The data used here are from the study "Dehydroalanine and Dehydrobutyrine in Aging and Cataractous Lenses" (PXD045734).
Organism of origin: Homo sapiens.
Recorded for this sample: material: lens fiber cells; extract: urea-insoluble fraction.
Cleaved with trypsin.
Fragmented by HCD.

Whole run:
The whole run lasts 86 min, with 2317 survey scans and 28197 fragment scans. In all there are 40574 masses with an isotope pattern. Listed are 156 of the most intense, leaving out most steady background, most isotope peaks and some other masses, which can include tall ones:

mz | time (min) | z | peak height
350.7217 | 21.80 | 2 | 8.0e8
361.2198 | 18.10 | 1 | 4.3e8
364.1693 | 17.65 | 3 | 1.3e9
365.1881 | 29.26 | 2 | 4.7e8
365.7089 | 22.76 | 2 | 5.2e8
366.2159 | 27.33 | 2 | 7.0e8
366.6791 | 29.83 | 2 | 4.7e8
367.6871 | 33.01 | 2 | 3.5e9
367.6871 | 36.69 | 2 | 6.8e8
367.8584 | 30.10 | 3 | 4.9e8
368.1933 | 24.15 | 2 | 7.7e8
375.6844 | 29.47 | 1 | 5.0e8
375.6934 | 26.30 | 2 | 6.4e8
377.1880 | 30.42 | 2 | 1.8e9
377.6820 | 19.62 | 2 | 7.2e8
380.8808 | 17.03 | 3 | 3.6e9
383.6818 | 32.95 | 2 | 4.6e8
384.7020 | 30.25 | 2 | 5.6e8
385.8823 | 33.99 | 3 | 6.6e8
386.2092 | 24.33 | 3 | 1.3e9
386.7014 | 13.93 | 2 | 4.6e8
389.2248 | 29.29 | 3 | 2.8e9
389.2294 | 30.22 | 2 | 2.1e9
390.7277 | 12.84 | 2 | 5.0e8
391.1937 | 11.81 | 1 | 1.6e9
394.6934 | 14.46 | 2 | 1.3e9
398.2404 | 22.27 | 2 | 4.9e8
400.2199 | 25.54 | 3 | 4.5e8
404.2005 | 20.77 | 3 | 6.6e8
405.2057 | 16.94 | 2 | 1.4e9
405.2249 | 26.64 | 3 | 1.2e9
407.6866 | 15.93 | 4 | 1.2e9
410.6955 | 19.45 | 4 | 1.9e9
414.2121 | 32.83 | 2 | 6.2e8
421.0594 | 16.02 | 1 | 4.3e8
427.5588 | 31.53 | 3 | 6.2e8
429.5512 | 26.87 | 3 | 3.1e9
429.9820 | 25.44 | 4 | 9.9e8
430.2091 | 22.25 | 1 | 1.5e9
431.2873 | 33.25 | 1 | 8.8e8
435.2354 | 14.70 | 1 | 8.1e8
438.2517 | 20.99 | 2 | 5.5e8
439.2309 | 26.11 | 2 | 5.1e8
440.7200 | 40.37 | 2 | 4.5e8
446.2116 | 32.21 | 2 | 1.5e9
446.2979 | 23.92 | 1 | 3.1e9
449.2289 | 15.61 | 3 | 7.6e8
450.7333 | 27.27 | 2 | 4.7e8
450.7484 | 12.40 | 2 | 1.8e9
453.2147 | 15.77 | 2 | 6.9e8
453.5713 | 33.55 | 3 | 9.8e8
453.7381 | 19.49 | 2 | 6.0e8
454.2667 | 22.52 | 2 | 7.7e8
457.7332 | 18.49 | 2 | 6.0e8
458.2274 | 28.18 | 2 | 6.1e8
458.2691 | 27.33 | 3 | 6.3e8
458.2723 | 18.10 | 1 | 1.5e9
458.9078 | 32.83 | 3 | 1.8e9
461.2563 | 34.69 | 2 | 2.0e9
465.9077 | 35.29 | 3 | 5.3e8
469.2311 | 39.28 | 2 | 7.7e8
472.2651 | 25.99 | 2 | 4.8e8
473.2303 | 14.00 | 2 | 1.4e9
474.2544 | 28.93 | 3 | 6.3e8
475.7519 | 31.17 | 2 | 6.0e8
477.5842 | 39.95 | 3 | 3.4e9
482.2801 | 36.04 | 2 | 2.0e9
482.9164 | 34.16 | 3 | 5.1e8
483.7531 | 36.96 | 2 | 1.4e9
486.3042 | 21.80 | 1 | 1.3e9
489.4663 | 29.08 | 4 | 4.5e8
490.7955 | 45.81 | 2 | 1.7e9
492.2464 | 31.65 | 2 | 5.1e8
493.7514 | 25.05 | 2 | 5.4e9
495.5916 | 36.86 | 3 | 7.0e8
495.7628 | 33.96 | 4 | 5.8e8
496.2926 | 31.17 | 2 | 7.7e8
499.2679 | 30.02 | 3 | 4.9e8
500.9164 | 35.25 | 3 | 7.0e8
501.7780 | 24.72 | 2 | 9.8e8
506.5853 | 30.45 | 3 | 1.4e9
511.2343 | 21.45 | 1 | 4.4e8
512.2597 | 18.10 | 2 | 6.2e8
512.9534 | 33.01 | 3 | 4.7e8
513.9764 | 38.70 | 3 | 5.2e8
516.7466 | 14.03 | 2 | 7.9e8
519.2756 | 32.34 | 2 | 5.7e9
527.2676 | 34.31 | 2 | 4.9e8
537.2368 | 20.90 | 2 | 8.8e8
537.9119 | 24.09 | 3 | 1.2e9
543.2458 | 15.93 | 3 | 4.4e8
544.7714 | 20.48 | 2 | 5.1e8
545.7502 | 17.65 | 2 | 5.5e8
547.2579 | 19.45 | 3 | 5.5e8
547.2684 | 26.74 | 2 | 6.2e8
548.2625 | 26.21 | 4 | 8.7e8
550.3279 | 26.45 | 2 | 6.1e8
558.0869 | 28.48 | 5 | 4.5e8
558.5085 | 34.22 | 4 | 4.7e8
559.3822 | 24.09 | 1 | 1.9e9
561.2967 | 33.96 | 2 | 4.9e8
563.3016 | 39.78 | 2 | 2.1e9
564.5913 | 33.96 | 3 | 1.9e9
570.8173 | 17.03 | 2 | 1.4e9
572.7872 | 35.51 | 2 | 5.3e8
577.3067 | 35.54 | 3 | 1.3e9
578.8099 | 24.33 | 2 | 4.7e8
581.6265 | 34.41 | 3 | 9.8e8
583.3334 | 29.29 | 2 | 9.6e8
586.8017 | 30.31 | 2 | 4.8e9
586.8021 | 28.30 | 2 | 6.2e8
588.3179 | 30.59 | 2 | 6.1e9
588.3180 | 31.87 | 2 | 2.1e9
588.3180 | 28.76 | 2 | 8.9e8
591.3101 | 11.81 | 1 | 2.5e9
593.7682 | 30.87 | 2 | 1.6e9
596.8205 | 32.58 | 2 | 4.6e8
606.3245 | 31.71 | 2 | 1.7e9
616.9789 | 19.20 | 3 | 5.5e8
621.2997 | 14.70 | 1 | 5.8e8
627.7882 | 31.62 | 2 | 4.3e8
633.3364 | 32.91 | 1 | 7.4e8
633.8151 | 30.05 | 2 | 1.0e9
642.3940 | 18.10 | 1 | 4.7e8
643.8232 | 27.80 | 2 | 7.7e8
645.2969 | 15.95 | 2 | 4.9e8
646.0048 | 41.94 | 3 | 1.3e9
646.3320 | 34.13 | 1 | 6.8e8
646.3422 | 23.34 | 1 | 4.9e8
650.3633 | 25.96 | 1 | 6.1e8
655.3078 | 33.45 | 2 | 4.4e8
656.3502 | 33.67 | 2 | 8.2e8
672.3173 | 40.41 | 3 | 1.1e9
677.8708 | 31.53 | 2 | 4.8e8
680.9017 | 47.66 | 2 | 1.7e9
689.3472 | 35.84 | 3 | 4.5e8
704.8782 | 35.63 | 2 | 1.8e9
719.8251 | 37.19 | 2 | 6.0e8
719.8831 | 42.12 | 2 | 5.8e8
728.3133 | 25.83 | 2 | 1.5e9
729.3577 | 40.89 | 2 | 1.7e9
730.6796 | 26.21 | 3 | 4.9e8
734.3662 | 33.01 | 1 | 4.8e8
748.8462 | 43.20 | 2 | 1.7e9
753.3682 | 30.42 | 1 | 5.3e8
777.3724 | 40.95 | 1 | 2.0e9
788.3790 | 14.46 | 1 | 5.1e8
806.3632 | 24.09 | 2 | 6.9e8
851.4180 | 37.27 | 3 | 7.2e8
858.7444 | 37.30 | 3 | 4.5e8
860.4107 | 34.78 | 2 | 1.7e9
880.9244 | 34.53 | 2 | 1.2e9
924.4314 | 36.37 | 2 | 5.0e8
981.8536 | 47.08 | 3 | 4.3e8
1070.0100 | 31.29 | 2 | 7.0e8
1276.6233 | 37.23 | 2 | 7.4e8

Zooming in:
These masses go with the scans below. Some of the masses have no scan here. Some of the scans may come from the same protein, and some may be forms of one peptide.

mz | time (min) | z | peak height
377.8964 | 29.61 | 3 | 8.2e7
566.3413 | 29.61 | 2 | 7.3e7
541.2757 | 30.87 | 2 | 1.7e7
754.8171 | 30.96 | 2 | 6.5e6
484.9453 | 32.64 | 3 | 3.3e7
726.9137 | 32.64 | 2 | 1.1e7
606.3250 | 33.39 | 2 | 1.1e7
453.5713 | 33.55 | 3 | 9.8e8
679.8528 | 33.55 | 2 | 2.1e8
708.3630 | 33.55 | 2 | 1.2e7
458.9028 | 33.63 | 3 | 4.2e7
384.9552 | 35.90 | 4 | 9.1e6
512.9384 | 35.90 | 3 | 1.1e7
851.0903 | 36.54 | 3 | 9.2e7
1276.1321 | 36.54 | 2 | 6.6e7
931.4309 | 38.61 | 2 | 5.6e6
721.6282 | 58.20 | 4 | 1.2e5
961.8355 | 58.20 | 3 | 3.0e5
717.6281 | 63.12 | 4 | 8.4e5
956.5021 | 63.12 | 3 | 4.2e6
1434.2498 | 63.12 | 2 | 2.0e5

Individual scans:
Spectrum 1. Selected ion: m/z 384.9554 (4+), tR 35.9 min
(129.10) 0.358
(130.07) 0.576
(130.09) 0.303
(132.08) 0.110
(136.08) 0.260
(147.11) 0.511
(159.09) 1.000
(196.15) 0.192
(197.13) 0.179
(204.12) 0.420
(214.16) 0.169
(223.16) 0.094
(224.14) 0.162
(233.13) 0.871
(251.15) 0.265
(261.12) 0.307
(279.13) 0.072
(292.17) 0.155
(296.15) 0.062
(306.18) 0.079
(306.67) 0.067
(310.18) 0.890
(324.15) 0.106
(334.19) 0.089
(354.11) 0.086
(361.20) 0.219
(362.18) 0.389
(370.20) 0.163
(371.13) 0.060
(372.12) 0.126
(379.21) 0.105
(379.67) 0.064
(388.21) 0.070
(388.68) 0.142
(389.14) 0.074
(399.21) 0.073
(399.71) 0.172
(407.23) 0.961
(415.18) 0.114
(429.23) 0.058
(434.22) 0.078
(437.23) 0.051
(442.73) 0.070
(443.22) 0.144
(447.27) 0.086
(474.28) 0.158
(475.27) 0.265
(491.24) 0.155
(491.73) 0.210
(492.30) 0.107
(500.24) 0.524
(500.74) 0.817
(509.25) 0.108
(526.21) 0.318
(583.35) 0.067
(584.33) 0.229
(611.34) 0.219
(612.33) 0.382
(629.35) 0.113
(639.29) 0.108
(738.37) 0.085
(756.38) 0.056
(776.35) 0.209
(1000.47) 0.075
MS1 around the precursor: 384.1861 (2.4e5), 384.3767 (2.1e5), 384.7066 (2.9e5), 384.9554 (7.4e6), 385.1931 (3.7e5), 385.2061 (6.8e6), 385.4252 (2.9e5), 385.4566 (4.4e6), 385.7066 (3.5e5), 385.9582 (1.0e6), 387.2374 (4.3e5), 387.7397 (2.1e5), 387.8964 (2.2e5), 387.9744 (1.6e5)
Explained peaks:
m/z 147.11: y1 +K
m/z 310.18: y2 +Y
m/z 407.23: y3 +P
m/z 204.12: y3 2+
m/z 379.21: b3 +QLH
m/z 492.30: b4 +L
m/z 629.35: b5 +H
m/z 509.25: b8 2+ +WSD
m/z 129.10: y1-H2O
m/z 130.09: y1-NH3
m/z 224.14: b2-H2O
m/z 361.20: b3-H2O
m/z 362.18: b3-NH3
m/z 474.28: b4-H2O
m/z 475.27: b4-NH3
m/z 611.34: b5-H2O
m/z 612.33: b5-NH3
m/z 306.18: b5-H2O 2+
m/z 306.67: b5-NH3 2+
m/z 399.21: b6-H2O 2+
m/z 399.71: b6-NH3 2+
m/z 442.73: b7-H2O 2+
m/z 443.22: b7-NH3 2+
m/z 1000.47: b8-NH3
m/z 500.24: b8-H2O 2+
m/z 500.74: b8-NH3 2+
m/z 214.16: a2
m/z 223.16: int LH-CO
m/z 233.13: int PY-CO
m/z 251.15: int LH
m/z 261.12: int PY
m/z 296.15: int HW-CO
m/z 324.15: int HW
m/z 388.21: int HLH
m/z 437.23: int LHW
m/z 526.21: int HWSD
m/z 136.08: immonium Y
m/z 159.09: immonium W
Sequence: QLHLHWSDLPYK
Certainty: high
Source protein: Carbonic anhydrase 4 (CA4, P22748)

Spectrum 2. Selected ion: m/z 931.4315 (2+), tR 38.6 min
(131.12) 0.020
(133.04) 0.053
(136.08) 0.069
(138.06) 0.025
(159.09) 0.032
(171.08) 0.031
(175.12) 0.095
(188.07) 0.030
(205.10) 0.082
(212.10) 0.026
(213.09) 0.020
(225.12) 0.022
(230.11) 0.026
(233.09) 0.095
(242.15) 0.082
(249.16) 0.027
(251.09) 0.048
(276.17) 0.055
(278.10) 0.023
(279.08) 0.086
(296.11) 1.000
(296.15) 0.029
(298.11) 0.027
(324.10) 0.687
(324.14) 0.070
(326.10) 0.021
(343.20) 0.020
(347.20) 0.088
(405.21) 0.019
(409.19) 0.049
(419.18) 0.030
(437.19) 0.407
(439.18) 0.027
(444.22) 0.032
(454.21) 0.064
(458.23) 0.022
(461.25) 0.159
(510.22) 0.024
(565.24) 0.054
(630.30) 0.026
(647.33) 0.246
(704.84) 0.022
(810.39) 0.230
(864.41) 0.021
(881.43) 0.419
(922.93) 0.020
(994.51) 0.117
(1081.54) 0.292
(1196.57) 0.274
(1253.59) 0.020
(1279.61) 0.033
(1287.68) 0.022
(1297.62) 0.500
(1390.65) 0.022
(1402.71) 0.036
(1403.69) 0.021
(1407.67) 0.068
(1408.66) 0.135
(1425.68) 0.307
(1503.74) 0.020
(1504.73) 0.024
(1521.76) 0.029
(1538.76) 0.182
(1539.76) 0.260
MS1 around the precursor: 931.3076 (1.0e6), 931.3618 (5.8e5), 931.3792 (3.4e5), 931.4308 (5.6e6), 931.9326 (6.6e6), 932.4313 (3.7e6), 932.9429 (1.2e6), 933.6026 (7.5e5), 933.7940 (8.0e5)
Explained peaks:
m/z 175.12: y1 +R
m/z 276.17: y2 +T
m/z 347.20: y3 +A
m/z 461.25: y4 +N
m/z 647.33: y5 +W
m/z 810.39: y6 +Y
m/z 881.43: y7 +A
m/z 994.51: y8 +I
m/z 1081.54: y9 +S
m/z 1196.57: y10 +D
m/z 1297.62: y11 +T
m/z 1425.68: y12 +Q
m/z 1538.76: y13 +L
m/z 324.10: b2 +C(cam)Y
m/z 437.19: b3 +L
m/z 565.24: b4 +Q
m/z 444.22: y4-NH3
m/z 630.30: y5-NH3
m/z 864.41: y7-NH3
m/z 1279.61: y11-H2O
m/z 1407.67: y12-H2O
m/z 1408.66: y12-NH3
m/z 419.18: b3-H2O
m/z 133.04: a1
m/z 296.11: a2
m/z 409.19: a3
m/z 212.10: int QT-H2O
m/z 230.11: int QT
m/z 242.15: int LQ
m/z 343.20: int LQT
m/z 405.21: int YLQ
m/z 458.23: int LQTD
m/z 136.08: immonium Y
m/z 159.09: immonium W
m/z 1539.76: y13 iso1
Sequence: C(cam)YLQTDSIAYWNATR
Certainty: high
Source protein: Lens fiber membrane intrinsic protein (LIM2, P55344)

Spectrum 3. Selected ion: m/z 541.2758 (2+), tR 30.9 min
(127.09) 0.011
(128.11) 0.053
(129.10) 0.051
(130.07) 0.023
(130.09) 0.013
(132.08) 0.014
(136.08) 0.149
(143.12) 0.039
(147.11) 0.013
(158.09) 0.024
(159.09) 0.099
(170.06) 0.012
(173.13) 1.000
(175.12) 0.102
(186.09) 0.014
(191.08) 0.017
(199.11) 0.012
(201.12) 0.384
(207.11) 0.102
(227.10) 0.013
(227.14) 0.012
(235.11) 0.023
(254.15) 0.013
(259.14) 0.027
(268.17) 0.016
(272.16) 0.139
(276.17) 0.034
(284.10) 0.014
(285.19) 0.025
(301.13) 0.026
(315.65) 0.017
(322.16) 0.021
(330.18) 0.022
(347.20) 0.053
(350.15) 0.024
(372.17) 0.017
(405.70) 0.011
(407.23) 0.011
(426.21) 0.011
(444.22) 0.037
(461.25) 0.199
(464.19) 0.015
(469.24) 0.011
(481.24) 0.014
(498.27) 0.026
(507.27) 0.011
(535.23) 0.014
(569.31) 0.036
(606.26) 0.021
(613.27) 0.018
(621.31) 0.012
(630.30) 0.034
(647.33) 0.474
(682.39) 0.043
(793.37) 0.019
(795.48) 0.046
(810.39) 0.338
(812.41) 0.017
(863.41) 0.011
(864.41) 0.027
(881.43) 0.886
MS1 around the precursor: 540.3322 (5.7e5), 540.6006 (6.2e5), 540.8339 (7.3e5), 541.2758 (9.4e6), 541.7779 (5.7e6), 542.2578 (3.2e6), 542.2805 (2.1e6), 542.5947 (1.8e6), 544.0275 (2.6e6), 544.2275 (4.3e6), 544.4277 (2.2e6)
Relative to scan 2, the neutral mass is about 780.31 Da lighter. Shared peaks include that scan's y1, y2, y3, y4, y5, y6 and y7.
Explained peaks:
m/z 175.12: y1 +R
m/z 276.17: y2 +T
m/z 347.20: y3 +A
m/z 461.25: y4 +N
m/z 647.33: y5 +W
m/z 810.39: y6 +Y
m/z 405.70: y6 2+
m/z 881.43: y7 +A
m/z 201.12: b2 +SI
m/z 272.16: b3 +A
m/z 621.31: b5 +YW
m/z 158.09: y1-NH3
m/z 259.14: y2-NH3
m/z 330.18: y3-NH3
m/z 444.22: y4-NH3
m/z 630.30: y5-NH3
m/z 315.65: y5-NH3 2+
m/z 863.41: y7-H2O
m/z 864.41: y7-NH3
m/z 254.15: b3-H2O
m/z 173.13: a2
m/z 186.09: int NA
m/z 207.11: int AY-CO
m/z 235.11: int AY
m/z 301.13: int WN
m/z 322.16: int YW-CO
m/z 350.15: int YW
m/z 372.17: int WNA
m/z 464.19: int YWN
m/z 535.23: int AYWN
m/z 136.08: immonium Y
m/z 159.09: immonium W
Sequence: SIAYWNATR
Certainty: high
Source protein: Lens fiber membrane intrinsic protein (LIM2, P55344)

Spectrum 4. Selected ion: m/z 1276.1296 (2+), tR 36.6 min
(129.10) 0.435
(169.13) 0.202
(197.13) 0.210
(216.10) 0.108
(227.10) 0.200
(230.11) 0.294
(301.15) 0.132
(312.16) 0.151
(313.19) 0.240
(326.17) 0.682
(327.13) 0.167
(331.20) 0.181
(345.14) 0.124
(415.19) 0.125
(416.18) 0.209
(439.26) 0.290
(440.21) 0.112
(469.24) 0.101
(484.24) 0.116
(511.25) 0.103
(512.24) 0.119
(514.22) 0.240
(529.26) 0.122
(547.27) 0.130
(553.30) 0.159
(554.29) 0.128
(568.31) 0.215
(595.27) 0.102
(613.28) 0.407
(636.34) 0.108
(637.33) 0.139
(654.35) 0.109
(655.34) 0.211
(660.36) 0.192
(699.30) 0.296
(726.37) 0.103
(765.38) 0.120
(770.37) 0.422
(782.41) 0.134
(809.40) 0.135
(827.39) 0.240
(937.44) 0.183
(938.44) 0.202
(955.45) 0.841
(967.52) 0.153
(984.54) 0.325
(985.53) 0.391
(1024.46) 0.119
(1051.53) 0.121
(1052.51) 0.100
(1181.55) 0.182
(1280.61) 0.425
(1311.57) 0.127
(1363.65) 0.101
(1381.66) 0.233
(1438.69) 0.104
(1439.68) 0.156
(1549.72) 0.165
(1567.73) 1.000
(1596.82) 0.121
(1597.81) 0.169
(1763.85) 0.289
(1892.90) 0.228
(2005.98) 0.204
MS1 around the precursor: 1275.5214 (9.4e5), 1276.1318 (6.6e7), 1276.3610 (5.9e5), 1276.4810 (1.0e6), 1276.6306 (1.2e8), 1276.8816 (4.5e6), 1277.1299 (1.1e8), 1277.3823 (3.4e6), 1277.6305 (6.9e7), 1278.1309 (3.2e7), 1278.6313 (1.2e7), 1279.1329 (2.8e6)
Explained peaks:
m/z 331.20: y3 +QAL
m/z 984.54: y9
m/z 1596.82: y15
m/z 469.24: b5
m/z 568.31: b6 +V
m/z 655.34: b7 +S
m/z 770.37: b8 +N(deam)
m/z 827.39: b9 +G
m/z 955.45: b10 +Q
m/z 1052.51: b11 +P
m/z 1181.55: b12 +E
m/z 1280.61: b13 +V
m/z 1381.66: b14 +T
m/z 1438.69: b15 +G
m/z 1567.73: b16 +E
m/z 1763.85: b18 +PV
m/z 1892.90: b19 +E
m/z 2005.98: b20 +L
m/z 313.19: y3-H2O
m/z 529.26: y5-NH3
m/z 967.52: y9-NH3
m/z 637.33: b7-H2O
m/z 937.44: b10-H2O
m/z 1363.65: b14-H2O
m/z 1549.72: b16-H2O
m/z 938.44: b19-NH3 2+
m/z 169.13: int PV-CO
m/z 197.13: int PV
m/z 216.10: int NT
m/z 227.10: int PE
m/z 230.11: int TQ
m/z 301.15: int TQA
m/z 312.16: int PDV
m/z 326.17: int PEV
m/z 439.26: int PVEL
m/z 484.24: int PEVTG
m/z 514.22: int PDVSN(deam)
m/z 553.30: int PVELN
m/z 613.28: int PEVTGE
m/z 654.35: int PVELNT
Sequence: GAKPDVSN(deam)GQPEVTGEPVELNTQAL
Certainty: high
Source protein: Lens fiber major intrinsic protein (MIP, P30301)

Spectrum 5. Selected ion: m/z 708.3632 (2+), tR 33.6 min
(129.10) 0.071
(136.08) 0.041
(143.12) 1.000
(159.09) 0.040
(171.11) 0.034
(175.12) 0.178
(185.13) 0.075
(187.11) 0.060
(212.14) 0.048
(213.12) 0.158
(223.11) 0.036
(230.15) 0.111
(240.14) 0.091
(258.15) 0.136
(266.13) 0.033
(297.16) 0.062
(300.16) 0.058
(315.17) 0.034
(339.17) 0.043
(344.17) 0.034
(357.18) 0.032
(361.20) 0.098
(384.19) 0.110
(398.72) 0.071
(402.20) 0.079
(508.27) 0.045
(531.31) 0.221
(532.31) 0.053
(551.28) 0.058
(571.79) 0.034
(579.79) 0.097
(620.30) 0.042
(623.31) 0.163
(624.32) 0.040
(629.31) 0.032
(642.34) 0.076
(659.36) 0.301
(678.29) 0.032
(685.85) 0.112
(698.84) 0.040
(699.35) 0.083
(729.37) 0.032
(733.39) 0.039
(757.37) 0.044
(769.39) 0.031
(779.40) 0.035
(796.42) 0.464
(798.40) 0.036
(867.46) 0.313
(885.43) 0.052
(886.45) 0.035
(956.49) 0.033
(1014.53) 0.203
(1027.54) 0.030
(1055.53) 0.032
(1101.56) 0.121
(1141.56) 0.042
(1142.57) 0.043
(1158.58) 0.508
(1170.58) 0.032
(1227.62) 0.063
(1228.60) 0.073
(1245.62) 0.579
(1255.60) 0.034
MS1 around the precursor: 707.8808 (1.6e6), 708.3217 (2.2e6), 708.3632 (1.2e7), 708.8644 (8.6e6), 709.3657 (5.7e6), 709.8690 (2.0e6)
Explained peaks:
m/z 175.12: y1 +R
m/z 361.20: y2 +W
m/z 659.36: y5 +QGL
m/z 796.42: y6 +H
m/z 398.72: y6 2+
m/z 867.46: y7 +A
m/z 1014.53: y8 +F
m/z 1101.56: y9 +S
m/z 551.28: y9 2+
m/z 1158.58: y10 +G
m/z 579.79: y10 2+
m/z 1245.62: y11 +S
m/z 623.31: y11 2+
m/z 171.11: b1 +(cam)-L
m/z 258.15: b2 +S
m/z 315.17: b3 +G
m/z 402.20: b4 +S
m/z 620.30: b6 +FA
m/z 757.37: b7 +H
m/z 885.43: b8 +Q
m/z 1055.53: b10 +GL
m/z 344.17: y2-NH3
m/z 642.34: y5-NH3
m/z 779.40: y6-NH3
m/z 1141.56: y10-NH3
m/z 1228.60: y11-NH3
m/z 240.14: b2-H2O
m/z 297.16: b3-H2O
m/z 384.19: b4-H2O
m/z 143.12: a1
m/z 230.15: a2
m/z 729.37: a7
m/z 1027.54: a10
m/z 266.13: int HQ
m/z 159.09: immonium W
m/z 1142.57: y10-NH3 iso1
Sequence: (cam)-LSGSFAHQGLWR
Certainty: medium
Source protein: Lens fiber membrane intrinsic protein (LIM2, P55344), if the peptide is right

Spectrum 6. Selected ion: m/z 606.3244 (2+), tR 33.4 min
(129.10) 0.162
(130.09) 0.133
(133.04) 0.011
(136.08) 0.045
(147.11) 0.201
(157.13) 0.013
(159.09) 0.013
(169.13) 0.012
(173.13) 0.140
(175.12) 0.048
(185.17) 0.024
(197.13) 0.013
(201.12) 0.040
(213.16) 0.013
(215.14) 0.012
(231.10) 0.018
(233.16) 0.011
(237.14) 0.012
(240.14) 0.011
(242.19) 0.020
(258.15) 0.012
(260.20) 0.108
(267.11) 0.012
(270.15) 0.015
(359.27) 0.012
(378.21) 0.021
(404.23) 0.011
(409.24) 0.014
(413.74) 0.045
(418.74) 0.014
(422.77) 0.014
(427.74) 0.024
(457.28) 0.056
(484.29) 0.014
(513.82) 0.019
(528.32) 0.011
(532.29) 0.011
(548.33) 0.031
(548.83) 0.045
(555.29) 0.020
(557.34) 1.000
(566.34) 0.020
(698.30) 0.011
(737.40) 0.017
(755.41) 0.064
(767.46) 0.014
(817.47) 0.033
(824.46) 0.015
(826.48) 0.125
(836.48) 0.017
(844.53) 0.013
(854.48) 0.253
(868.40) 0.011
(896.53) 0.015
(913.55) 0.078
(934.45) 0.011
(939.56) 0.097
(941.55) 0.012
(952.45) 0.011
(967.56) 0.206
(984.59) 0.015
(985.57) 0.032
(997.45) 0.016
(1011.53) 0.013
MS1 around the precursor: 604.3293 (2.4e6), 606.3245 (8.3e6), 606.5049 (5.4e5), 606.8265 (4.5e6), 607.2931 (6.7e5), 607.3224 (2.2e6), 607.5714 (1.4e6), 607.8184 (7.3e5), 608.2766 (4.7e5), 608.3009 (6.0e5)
Explained peaks:
m/z 147.11: y1 +K
m/z 260.20: y2 +L
m/z 359.27: y3 +V
m/z 844.53: y7
m/z 422.77: y7 2+
m/z 1011.53: y8 +S(ph)
m/z 201.12: b2 +SI
m/z 952.45: b8
m/z 129.10: y1-H2O
m/z 130.09: y1-NH3
m/z 242.19: y2-H2O
m/z 913.55: y8-H3PO4
m/z 457.28: y8-H3PO4 2+
m/z 513.82: y9-H3PO4 2+
m/z 270.15: b3-H3PO4
m/z 555.29: b5-H3PO4
m/z 755.41: b7-H3PO4
m/z 378.21: b7-H3PO4 2+
m/z 854.48: b8-H3PO4
m/z 934.45: b8-H2O
m/z 427.74: b8-H3PO4 2+
m/z 967.56: b9-H3PO4
m/z 484.29: b9-H3PO4 2+
m/z 173.13: a2
m/z 557.34: prec-H3PO4 2+
m/z 185.17: int VL-CO
m/z 213.16: int VL
Sequence: SIS(ph)ERLSVLK
Certainty: high
Source protein: Lens fiber major intrinsic protein (MIP, P30301)

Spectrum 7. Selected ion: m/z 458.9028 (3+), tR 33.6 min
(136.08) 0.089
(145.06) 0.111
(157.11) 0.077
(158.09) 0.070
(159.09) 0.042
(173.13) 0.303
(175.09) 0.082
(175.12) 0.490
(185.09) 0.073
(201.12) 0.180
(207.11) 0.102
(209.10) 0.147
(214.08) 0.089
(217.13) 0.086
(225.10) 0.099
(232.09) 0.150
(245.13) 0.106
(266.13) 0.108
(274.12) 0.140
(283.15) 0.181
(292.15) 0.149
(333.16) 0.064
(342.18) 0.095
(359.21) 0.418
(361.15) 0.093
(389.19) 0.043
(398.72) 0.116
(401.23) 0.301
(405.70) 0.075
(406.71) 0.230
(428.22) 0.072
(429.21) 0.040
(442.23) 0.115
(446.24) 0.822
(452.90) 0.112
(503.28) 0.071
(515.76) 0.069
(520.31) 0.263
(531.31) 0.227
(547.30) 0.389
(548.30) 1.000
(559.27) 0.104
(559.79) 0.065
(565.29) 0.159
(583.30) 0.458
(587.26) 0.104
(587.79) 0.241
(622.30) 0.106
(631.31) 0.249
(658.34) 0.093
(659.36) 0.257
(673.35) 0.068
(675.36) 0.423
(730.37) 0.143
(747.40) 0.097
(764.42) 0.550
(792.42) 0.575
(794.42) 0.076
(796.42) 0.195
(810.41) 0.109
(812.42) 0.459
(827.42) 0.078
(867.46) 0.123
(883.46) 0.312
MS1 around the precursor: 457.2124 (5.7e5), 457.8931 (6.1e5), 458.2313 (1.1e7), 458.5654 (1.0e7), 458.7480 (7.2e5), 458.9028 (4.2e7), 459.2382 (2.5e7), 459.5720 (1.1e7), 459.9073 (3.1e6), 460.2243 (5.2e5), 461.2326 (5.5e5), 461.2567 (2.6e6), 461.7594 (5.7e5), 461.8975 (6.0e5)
Explained peaks:
m/z 175.12: y1 +R
m/z 547.30: y4 +GLW(ox)
m/z 675.36: y5 +Q
m/z 812.42: y6 +H
m/z 406.71: y6 2+
m/z 883.46: y7 +A
m/z 442.23: y7 2+
m/z 515.76: y8 2+ +F
m/z 587.79: y10 2+ +GS
m/z 631.31: y11 2+ +S
m/z 201.12: b2 +LS
m/z 157.11: y1-H2O
m/z 158.09: y1-NH3
m/z 658.34: y5-NH3
m/z 622.30: y11-H2O 2+
m/z 173.13: a2
m/z 452.90: prec-H2O 3+
m/z 214.08: int SGS-H2O
m/z 232.09: int SGS
m/z 159.09: immonium W
Sequence: LSGSFAHQGLW(ox)R
Certainty: medium
Source protein: Lens fiber membrane intrinsic protein (LIM2, P55344), if the peptide is right

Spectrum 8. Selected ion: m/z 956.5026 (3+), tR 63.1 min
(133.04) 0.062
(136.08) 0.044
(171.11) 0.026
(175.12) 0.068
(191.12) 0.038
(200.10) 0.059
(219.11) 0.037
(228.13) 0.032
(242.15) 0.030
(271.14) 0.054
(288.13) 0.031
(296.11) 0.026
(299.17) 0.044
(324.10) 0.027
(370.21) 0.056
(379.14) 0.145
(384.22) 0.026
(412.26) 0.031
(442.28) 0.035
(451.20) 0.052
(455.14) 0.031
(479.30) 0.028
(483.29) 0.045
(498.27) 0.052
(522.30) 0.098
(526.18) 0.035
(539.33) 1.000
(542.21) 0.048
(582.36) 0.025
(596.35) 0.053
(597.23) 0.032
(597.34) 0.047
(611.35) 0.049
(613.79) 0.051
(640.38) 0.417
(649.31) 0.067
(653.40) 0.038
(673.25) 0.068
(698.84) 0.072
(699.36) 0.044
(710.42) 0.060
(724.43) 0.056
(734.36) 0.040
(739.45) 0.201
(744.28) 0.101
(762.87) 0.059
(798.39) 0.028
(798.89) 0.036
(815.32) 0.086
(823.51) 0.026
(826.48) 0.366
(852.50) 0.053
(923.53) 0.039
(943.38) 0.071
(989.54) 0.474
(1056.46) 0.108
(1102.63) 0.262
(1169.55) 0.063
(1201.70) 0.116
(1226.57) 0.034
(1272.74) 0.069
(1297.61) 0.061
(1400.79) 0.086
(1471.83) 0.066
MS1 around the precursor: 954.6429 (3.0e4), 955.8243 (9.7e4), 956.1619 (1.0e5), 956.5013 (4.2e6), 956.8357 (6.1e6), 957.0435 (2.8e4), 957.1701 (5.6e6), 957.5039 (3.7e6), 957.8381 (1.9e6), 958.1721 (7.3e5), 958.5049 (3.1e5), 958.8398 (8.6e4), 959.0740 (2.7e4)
Explained peaks:
m/z 175.12: y1 +R
m/z 442.28: y4 +PAV
m/z 539.33: y5 +P
m/z 640.38: y6 +T
m/z 739.45: y7 +V
m/z 826.48: y8 +S
m/z 989.54: y9 +Y
m/z 1102.63: y10 +L
m/z 1201.70: y11 +V
m/z 1272.74: y12 +A
m/z 1400.79: y14 +GA
m/z 1471.83: y15 +A
m/z 219.11: b2 +AF
m/z 379.14: b3 +C(cam)
m/z 542.21: b4 +Y
m/z 673.25: b5 +M
m/z 744.28: b6 +A
m/z 815.32: b7 +A
m/z 943.38: b8 +Q
m/z 1056.46: b9 +L
m/z 1169.55: b10 +L
m/z 1226.57: b11 +G
m/z 1297.61: b12 +A
m/z 522.30: y5-NH3
m/z 191.12: a2
m/z 171.11: int LG
m/z 200.10: int AQ
m/z 228.13: int GAV
m/z 242.15: int QL
m/z 271.14: int AAQ
m/z 296.11: int C(cam)Y-CO
m/z 299.17: int GAVA
m/z 324.10: int C(cam)Y
m/z 412.26: int QLLG
m/z 455.14: int C(cam)YM
m/z 526.18: int C(cam)YMA
m/z 133.04: immonium C(cam)
m/z 136.08: immonium Y
Sequence: AFC(cam)YMAAQLLGAVAGAAVLYSVTPPAVR
Certainty: high
Source protein: Lens fiber major intrinsic protein (MIP, P30301)

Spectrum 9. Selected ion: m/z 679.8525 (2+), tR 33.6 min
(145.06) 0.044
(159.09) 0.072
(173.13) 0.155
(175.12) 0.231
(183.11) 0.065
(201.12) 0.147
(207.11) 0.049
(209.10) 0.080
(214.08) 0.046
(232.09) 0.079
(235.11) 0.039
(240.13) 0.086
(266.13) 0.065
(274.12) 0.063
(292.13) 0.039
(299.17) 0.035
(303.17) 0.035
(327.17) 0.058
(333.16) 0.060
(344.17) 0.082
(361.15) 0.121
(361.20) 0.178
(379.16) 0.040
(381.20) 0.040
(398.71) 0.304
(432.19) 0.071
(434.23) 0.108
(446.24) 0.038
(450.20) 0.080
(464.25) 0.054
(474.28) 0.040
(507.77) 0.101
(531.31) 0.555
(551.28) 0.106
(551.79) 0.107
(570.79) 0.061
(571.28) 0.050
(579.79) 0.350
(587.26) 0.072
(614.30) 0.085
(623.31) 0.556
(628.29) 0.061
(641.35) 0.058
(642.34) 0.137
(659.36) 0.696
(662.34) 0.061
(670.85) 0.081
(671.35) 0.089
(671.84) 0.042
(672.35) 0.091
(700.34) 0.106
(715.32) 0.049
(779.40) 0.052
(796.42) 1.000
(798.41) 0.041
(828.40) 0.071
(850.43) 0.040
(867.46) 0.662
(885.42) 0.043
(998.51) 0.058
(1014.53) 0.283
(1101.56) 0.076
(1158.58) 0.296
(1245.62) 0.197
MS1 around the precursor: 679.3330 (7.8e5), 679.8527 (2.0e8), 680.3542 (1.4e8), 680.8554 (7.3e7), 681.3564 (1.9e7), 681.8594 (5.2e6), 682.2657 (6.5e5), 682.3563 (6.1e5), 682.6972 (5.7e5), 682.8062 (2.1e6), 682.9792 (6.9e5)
Explained peaks:
m/z 175.12: y1 +R
m/z 361.20: y2 +W
m/z 474.28: y3 +L
m/z 531.31: y4 +G
m/z 659.36: y5 +Q
m/z 796.42: y6 +H
m/z 398.71: y6 2+
m/z 867.46: y7 +A
m/z 434.23: y7 2+
m/z 1014.53: y8 +F
m/z 507.77: y8 2+
m/z 1101.56: y9 +S
m/z 551.28: y9 2+
m/z 1158.58: y10 +G
m/z 579.79: y10 2+
m/z 1245.62: y11 +S
m/z 623.31: y11 2+
m/z 201.12: b2 +LS
m/z 700.34: b7
m/z 828.40: b8 +Q
m/z 885.42: b9 +G
m/z 998.51: b10 +L
m/z 344.17: y2-NH3
m/z 642.34: y5-NH3
m/z 779.40: y6-NH3
m/z 850.43: y7-NH3
m/z 570.79: y10-H2O 2+
m/z 571.28: y10-NH3 2+
m/z 614.30: y11-H2O 2+
m/z 183.11: b2-H2O
m/z 240.13: b3-H2O
m/z 173.13: a2
m/z 672.35: a7
m/z 670.85: prec-H2O 2+
m/z 671.35: prec-NH3 2+
m/z 145.06: int SG
m/z 207.11: int SF-CO
m/z 209.10: int AH
m/z 214.08: int SGS-H2O
m/z 232.09: int SGS
m/z 235.11: int SF
m/z 266.13: int HQ
m/z 274.12: int GSF-H2O
m/z 292.13: int GSF
m/z 299.17: int QGL
m/z 379.16: int SGSF
m/z 159.09: immonium W
m/z 551.79: y9 2+ iso1
Sequence: LSGSFAHQGLWR
Certainty: high
Source protein: Lens fiber membrane intrinsic protein (LIM2, P55344)

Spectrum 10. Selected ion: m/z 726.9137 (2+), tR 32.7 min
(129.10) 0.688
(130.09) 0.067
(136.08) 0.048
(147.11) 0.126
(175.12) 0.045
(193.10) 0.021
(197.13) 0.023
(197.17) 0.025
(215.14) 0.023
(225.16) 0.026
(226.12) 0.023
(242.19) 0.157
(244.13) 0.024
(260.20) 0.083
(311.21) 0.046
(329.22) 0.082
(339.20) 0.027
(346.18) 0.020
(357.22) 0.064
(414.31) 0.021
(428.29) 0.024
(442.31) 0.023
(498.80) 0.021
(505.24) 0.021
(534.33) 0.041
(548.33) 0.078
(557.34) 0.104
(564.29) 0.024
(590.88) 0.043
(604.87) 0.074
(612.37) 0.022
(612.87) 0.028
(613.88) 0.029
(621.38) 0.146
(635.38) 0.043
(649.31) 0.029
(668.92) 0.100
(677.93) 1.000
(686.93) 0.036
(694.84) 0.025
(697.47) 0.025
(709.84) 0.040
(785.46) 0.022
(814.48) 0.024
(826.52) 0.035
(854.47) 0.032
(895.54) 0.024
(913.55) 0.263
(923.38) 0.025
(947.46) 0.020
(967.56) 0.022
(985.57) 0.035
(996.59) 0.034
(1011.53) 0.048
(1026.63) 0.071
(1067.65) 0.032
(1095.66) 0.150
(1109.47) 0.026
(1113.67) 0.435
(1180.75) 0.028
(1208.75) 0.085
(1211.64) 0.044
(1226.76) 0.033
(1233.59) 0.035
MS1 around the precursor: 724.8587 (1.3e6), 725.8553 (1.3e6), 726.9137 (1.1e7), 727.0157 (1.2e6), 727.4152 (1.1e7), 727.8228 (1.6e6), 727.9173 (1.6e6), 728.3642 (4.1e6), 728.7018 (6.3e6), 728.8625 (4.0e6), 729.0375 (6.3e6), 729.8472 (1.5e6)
Compared with scan 6, the neutral mass is about 241.18 Da heavier. Shared peaks include that scan's y1, y2 and y8. Moved by the same mass: that scan's b2 to 442.31 (b4 here).
Explained peaks:
m/z 147.11: y1 +K
m/z 260.20: y2 +L
m/z 1011.53: y8
m/z 1211.64: y10 +SI
m/z 242.19: b2 +LK
m/z 329.22: b3 +S
m/z 442.31: b4 +I
m/z 814.48: b7 +SER
m/z 129.10: y1-H2O
m/z 130.09: y1-NH3
m/z 428.29: y4-H3PO4
m/z 697.47: y6-H3PO4
m/z 826.52: y7-H3PO4
m/z 913.55: y8-H3PO4
m/z 1026.63: y9-H3PO4
m/z 1113.67: y10-H3PO4
m/z 557.34: y10-H3PO4 2+
m/z 621.38: y11-H3PO4 2+
m/z 225.16: b2-NH3
m/z 311.21: b3-H2O
m/z 996.59: b9-H3PO4
m/z 498.80: b9-H3PO4 2+
m/z 1095.66: b10-H3PO4
m/z 548.33: b10-H3PO4 2+
m/z 1208.75: b11-H3PO4
m/z 604.87: b11-H3PO4 2+
m/z 414.31: a4
m/z 677.93: prec-H3PO4 2+
Sequence: LKSISERLS(ph)VLK
Certainty: high
Source protein: Lens fiber major intrinsic protein (MIP, P30301)

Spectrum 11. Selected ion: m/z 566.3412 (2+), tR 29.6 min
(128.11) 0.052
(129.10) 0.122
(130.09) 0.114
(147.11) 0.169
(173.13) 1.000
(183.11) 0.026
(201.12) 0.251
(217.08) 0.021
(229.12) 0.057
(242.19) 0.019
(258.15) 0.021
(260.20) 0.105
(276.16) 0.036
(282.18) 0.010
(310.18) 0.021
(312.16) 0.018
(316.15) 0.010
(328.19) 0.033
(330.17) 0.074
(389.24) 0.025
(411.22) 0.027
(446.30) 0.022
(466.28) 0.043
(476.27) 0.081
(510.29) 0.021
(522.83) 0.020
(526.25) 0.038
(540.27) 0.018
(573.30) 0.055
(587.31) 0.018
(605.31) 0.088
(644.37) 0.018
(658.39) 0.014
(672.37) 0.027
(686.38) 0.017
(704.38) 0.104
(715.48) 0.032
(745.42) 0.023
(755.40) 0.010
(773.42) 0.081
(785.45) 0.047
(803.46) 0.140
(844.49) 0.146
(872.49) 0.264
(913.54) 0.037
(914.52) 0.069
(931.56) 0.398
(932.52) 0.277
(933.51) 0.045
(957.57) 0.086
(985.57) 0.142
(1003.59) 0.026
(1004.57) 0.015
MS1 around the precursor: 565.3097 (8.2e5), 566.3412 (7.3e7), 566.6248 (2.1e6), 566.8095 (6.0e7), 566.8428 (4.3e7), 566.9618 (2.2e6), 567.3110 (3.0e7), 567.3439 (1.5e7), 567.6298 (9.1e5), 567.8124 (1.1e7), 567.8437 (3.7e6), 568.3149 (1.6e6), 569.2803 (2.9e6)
Against scan 6, this peptide measures about 79.97 Da lighter. The peaks in common include scan 6's b2, y1 and y2. Moved by the same mass: that scan's b8 to 872.49, y8 to 931.56.
Explained peaks:
m/z 147.11: y1 +K
m/z 260.20: y2 +L
m/z 446.30: y4 +SV
m/z 715.48: y6 +RL
m/z 931.56: y8 +SE
m/z 466.28: y8 2+
m/z 522.83: y9 2+ +I
m/z 201.12: b2 +SI
m/z 573.30: b5 +SER
m/z 686.38: b6 +L
m/z 773.42: b7 +S
m/z 872.49: b8 +V
m/z 985.57: b9 +L
m/z 129.10: y1-H2O
m/z 130.09: y1-NH3
m/z 242.19: y2-H2O
m/z 913.54: y8-H2O
m/z 183.11: b2-H2O
m/z 755.40: b7-H2O
m/z 173.13: a2
m/z 658.39: a6
m/z 745.42: a7
m/z 844.49: a8
m/z 957.57: a9
m/z 217.08: int SE
Sequence: SISERLSVLK
Certainty: high
Source protein: Lens fiber major intrinsic protein (MIP, P30301)
Probable co-eluting peptide: TVEVVESIEK/2 at m/z 566.81, with y2 276.16, b3 330.17, y3 389.24, y4 476.27, y5 605.31, y6 704.38, y7 803.46

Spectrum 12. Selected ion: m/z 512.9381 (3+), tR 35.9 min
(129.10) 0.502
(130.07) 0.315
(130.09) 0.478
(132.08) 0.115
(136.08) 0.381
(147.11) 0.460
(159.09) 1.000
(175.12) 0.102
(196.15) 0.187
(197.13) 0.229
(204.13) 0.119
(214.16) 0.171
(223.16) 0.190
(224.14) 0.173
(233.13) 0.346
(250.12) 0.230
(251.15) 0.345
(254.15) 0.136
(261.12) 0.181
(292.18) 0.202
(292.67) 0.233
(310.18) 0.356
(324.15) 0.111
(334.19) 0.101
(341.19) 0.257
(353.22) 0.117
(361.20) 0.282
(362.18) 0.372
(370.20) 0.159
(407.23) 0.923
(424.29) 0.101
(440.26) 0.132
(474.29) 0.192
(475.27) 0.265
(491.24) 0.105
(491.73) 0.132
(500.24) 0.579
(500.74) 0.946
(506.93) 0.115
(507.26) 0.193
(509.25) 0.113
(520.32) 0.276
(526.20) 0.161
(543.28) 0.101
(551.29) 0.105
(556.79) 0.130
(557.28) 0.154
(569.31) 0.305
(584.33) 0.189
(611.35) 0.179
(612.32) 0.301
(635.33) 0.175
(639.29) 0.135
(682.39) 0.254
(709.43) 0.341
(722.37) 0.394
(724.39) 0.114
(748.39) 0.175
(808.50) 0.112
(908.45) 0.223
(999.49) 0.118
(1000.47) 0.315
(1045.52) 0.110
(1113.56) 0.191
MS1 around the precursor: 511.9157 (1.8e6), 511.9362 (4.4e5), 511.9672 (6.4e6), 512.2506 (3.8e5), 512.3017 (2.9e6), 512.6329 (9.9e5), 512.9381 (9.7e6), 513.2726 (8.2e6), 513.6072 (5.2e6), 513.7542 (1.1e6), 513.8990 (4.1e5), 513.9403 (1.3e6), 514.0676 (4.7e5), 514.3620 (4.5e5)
Same neutral mass as scan 1, at another charge and at about the same time. Recurring here: scan 1's b8 2+, y1, y2 and y3.
Explained peaks:
m/z 147.11: y1 +K
m/z 310.18: y2 +Y
m/z 407.23: y3 +P
m/z 520.32: y4 +L
m/z 722.37: y6 +SD
m/z 908.45: y7 +W
m/z 1045.52: y8 +H
m/z 509.25: b8 2+
m/z 129.10: y1-H2O
m/z 130.09: y1-NH3
m/z 224.14: b2-H2O
m/z 361.20: b3-H2O
m/z 362.18: b3-NH3
m/z 474.29: b4-H2O
m/z 475.27: b4-NH3
m/z 611.35: b5-H2O
m/z 612.32: b5-NH3
m/z 999.49: b8-H2O
m/z 1000.47: b8-NH3
m/z 500.24: b8-H2O 2+
m/z 500.74: b8-NH3 2+
m/z 1113.56: b9-NH3
m/z 556.79: b9-H2O 2+
m/z 557.28: b9-NH3 2+
m/z 214.16: a2
m/z 506.93: prec-H2O 3+
m/z 507.26: prec-NH3 3+
m/z 223.16: int LH-CO
m/z 233.13: int PY-CO
m/z 251.15: int LH
m/z 261.12: int PY
m/z 324.15: int HW
m/z 526.20: int HWSD
m/z 136.08: immonium Y
m/z 159.09: immonium W
Sequence: QLHLHWSDLPYK
Certainty: high
Source protein: Carbonic anhydrase 4 (CA4, P22748)

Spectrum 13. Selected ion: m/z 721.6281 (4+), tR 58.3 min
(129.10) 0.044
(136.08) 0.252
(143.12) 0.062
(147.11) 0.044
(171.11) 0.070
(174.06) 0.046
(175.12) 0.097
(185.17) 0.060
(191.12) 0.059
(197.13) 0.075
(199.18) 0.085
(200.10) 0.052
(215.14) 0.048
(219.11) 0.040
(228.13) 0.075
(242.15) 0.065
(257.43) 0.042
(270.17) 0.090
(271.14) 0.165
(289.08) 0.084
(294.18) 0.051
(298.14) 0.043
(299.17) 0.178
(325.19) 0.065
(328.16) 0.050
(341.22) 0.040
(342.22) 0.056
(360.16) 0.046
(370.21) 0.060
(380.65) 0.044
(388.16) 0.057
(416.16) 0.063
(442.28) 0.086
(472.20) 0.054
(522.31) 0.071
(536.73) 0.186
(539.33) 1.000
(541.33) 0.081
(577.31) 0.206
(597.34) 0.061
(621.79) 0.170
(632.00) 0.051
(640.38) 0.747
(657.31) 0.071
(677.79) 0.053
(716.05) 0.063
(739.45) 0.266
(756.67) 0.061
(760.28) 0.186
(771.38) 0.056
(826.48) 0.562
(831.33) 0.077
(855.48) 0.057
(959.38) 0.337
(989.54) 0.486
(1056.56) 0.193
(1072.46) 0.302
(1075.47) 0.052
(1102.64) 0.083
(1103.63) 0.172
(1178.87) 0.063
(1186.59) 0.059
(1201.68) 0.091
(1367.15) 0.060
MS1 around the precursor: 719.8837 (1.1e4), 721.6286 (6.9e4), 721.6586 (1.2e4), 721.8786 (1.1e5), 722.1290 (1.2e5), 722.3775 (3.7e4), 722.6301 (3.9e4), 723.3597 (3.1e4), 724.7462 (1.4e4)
Compared with scan 8, this peptide measures about 16.00 Da heavier. Recurring here: that scan's y1, y4, y5, y6, y7, y8, y9 and y10. Shifted by that mass: that scan's b6 to 760.28, b7 to 831.33, b8 to 959.38, b9 to 1072.46.
Explained peaks:
m/z 175.12: y1 +R
m/z 442.28: y4 +PAV
m/z 539.33: y5 +P
m/z 270.17: y5 2+
m/z 640.38: y6 +T
m/z 739.45: y7 +V
m/z 826.48: y8 +S
m/z 989.54: y9 +Y
m/z 1102.64: y10 +L
m/z 219.11: b2 +AF
m/z 760.28: b6
m/z 831.33: b7 +A
m/z 959.38: b8 +Q
m/z 1072.46: b9 +L
m/z 522.31: y5-NH3
m/z 191.12: a2
m/z 143.12: int LG-CO
m/z 171.11: int LG
m/z 200.10: int AQ
m/z 228.13: int GAV
m/z 242.15: int QL
m/z 271.14: int AAQ
m/z 299.17: int GAVA
m/z 136.08: immonium Y
Sequence: AFC(cam)YM(ox)AAQLLGAVAGAAVLYSVTPPAVR
Certainty: high
Source protein: Lens fiber major intrinsic protein (MIP, P30301)

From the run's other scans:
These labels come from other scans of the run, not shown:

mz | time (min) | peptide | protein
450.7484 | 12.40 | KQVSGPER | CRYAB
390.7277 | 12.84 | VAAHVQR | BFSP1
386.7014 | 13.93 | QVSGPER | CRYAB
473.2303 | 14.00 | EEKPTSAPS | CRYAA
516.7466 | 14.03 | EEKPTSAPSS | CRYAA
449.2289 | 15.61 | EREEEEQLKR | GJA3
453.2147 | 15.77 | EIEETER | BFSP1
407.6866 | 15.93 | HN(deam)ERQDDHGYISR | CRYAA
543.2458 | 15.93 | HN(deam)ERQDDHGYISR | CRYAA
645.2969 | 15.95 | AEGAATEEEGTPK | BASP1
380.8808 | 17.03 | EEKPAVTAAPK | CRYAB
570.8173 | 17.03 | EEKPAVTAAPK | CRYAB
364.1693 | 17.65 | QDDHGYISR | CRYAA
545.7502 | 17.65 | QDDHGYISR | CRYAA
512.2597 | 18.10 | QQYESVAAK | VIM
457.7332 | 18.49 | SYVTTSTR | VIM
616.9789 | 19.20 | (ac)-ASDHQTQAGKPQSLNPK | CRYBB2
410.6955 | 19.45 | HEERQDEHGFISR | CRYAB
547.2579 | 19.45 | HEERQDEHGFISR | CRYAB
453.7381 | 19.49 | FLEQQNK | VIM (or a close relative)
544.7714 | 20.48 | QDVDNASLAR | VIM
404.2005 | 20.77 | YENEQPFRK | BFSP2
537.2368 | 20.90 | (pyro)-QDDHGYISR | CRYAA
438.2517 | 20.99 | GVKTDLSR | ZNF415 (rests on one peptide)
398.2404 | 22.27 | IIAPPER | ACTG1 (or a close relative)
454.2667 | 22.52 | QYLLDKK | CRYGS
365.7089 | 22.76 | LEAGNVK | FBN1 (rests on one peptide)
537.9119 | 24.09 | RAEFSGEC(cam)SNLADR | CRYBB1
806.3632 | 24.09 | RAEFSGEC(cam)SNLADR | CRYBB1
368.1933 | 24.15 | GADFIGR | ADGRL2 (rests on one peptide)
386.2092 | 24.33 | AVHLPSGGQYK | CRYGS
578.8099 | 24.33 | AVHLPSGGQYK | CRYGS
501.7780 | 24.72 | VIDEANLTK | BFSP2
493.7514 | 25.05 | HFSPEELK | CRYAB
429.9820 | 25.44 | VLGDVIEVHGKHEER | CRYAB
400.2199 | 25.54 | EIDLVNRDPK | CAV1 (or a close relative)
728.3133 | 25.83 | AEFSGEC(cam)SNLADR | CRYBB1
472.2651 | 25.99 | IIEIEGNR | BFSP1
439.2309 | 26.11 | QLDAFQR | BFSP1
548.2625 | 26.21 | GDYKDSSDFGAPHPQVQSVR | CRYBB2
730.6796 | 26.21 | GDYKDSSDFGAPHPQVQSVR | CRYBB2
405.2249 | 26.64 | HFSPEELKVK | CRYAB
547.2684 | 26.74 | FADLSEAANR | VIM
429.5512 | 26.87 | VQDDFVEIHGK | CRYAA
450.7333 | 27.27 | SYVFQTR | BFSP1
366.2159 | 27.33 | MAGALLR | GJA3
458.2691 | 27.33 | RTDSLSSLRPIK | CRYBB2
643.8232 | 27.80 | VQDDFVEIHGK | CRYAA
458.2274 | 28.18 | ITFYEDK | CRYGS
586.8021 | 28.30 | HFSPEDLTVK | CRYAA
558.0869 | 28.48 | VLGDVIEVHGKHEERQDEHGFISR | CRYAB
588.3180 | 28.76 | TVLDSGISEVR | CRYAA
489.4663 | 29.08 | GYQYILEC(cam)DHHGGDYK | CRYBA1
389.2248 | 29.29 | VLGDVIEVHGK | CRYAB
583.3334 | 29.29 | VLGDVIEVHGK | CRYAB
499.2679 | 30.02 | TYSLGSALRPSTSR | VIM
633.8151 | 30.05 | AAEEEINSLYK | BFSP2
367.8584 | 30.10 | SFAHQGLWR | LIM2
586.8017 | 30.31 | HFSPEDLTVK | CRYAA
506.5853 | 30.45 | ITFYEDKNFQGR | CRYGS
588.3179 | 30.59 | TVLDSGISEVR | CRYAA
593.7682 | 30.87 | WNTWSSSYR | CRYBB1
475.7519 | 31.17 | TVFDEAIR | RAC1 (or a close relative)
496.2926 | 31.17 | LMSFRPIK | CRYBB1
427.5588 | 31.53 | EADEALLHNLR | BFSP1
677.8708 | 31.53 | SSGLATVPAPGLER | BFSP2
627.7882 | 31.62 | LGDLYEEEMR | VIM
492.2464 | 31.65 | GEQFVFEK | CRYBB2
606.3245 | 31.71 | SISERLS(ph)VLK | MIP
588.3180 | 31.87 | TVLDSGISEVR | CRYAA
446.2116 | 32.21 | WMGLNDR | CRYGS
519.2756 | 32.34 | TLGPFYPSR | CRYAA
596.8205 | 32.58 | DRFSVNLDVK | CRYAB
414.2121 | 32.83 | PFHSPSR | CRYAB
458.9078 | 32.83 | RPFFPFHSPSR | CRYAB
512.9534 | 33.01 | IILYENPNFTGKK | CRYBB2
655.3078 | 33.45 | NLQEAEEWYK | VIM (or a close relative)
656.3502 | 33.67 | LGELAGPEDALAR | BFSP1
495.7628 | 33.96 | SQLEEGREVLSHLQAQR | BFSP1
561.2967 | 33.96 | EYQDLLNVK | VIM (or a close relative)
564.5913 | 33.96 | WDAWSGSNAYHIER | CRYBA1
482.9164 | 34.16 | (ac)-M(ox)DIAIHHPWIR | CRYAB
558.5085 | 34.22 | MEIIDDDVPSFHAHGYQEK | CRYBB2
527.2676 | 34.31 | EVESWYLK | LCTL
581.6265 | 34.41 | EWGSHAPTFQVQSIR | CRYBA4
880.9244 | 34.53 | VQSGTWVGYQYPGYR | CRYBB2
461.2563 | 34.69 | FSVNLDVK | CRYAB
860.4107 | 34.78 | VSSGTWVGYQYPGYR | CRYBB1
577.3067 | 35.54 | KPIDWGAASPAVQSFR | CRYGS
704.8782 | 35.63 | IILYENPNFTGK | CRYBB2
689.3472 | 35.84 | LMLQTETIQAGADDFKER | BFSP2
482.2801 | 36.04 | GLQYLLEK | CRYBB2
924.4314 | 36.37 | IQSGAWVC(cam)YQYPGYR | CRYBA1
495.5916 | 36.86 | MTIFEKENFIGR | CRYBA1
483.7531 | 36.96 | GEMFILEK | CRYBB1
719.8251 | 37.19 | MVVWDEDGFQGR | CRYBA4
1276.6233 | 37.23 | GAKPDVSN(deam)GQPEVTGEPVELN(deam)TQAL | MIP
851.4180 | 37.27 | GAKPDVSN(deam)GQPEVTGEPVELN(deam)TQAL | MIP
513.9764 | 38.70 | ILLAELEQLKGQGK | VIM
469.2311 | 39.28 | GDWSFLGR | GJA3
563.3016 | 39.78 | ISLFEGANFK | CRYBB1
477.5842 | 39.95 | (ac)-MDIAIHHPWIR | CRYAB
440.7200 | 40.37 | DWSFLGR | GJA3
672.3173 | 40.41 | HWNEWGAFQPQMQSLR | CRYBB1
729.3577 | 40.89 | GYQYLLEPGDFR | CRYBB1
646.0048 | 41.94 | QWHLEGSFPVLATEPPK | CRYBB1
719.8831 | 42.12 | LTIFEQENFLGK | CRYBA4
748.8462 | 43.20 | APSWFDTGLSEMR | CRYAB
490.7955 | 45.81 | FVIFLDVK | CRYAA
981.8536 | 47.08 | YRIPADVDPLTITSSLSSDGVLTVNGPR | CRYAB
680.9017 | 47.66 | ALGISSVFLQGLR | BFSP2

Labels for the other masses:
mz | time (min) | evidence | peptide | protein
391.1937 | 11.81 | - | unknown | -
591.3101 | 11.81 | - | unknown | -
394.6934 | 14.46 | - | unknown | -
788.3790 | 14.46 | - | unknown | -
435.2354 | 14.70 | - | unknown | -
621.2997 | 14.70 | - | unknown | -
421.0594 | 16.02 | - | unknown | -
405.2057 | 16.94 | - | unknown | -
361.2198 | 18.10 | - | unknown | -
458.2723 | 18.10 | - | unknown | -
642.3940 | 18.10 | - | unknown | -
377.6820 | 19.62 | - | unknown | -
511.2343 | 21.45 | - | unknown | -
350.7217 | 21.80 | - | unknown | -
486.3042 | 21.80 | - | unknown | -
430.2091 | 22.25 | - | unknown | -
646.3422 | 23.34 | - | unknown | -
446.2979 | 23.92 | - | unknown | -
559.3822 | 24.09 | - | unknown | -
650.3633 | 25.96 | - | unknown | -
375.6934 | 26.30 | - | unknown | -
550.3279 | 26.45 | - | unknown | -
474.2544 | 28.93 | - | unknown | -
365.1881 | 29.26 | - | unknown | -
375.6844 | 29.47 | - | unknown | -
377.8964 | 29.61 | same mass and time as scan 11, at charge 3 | SISERLSVLK | MIP
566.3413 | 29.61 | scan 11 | SISERLSVLK | MIP
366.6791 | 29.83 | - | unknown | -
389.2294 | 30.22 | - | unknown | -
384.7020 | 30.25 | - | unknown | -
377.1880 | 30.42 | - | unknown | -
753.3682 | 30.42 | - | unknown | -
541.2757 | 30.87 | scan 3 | SIAYWNATR | LIM2
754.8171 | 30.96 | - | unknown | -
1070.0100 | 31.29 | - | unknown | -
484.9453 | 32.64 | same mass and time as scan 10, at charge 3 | LKSISERLS(ph)VLK | MIP
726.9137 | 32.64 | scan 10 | LKSISERLS(ph)VLK | MIP
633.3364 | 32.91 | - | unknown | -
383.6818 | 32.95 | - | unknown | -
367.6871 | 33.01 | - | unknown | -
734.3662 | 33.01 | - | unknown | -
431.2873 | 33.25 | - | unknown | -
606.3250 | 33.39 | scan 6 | SIS(ph)ERLSVLK | MIP
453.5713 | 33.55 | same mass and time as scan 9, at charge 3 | LSGSFAHQGLWR | LIM2
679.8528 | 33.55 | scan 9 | LSGSFAHQGLWR | LIM2
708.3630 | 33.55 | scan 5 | (cam)-LSGSFAHQGLWR (uncertain) | LIM2, if the peptide is right
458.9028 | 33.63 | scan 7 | LSGSFAHQGLW(ox)R (uncertain) | LIM2, if the peptide is right
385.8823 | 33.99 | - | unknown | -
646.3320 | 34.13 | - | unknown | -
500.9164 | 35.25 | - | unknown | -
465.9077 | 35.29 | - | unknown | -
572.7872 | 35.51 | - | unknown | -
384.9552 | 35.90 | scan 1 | QLHLHWSDLPYK | CA4
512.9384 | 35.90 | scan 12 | QLHLHWSDLPYK | CA4
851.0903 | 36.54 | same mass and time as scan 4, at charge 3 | GAKPDVSN(deam)GQPEVTGEPVELNTQAL | MIP
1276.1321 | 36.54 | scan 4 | GAKPDVSN(deam)GQPEVTGEPVELNTQAL | MIP
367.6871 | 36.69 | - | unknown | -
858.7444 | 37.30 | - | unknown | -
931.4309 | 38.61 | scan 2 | C(cam)YLQTDSIAYWNATR | LIM2
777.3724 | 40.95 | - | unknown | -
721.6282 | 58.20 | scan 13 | AFC(cam)YM(ox)AAQLLGAVAGAAVLYSVTPPAVR | MIP
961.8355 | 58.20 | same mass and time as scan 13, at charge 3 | AFC(cam)YM(ox)AAQLLGAVAGAAVLYSVTPPAVR | MIP
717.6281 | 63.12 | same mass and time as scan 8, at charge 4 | AFC(cam)YMAAQLLGAVAGAAVLYSVTPPAVR | MIP
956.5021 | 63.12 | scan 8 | AFC(cam)YMAAQLLGAVAGAAVLYSVTPPAVR | MIP
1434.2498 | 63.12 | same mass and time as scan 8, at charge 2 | AFC(cam)YMAAQLLGAVAGAAVLYSVTPPAVR | MIP

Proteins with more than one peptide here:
- Scans 2, 3 and 9: 3 peptides of Lens fiber membrane intrinsic protein (LIM2, P55344). These scans cover residues 33-44 and 51-65 of its 173 residues. Scans 5 and 7 may belong here too.
- Scans 4, 6, 8, 10, 11 and 13: 4 peptides of Lens fiber major intrinsic protein (MIP, P30301). These scans cover residues 86-113 and 227-263 of its 263 residues.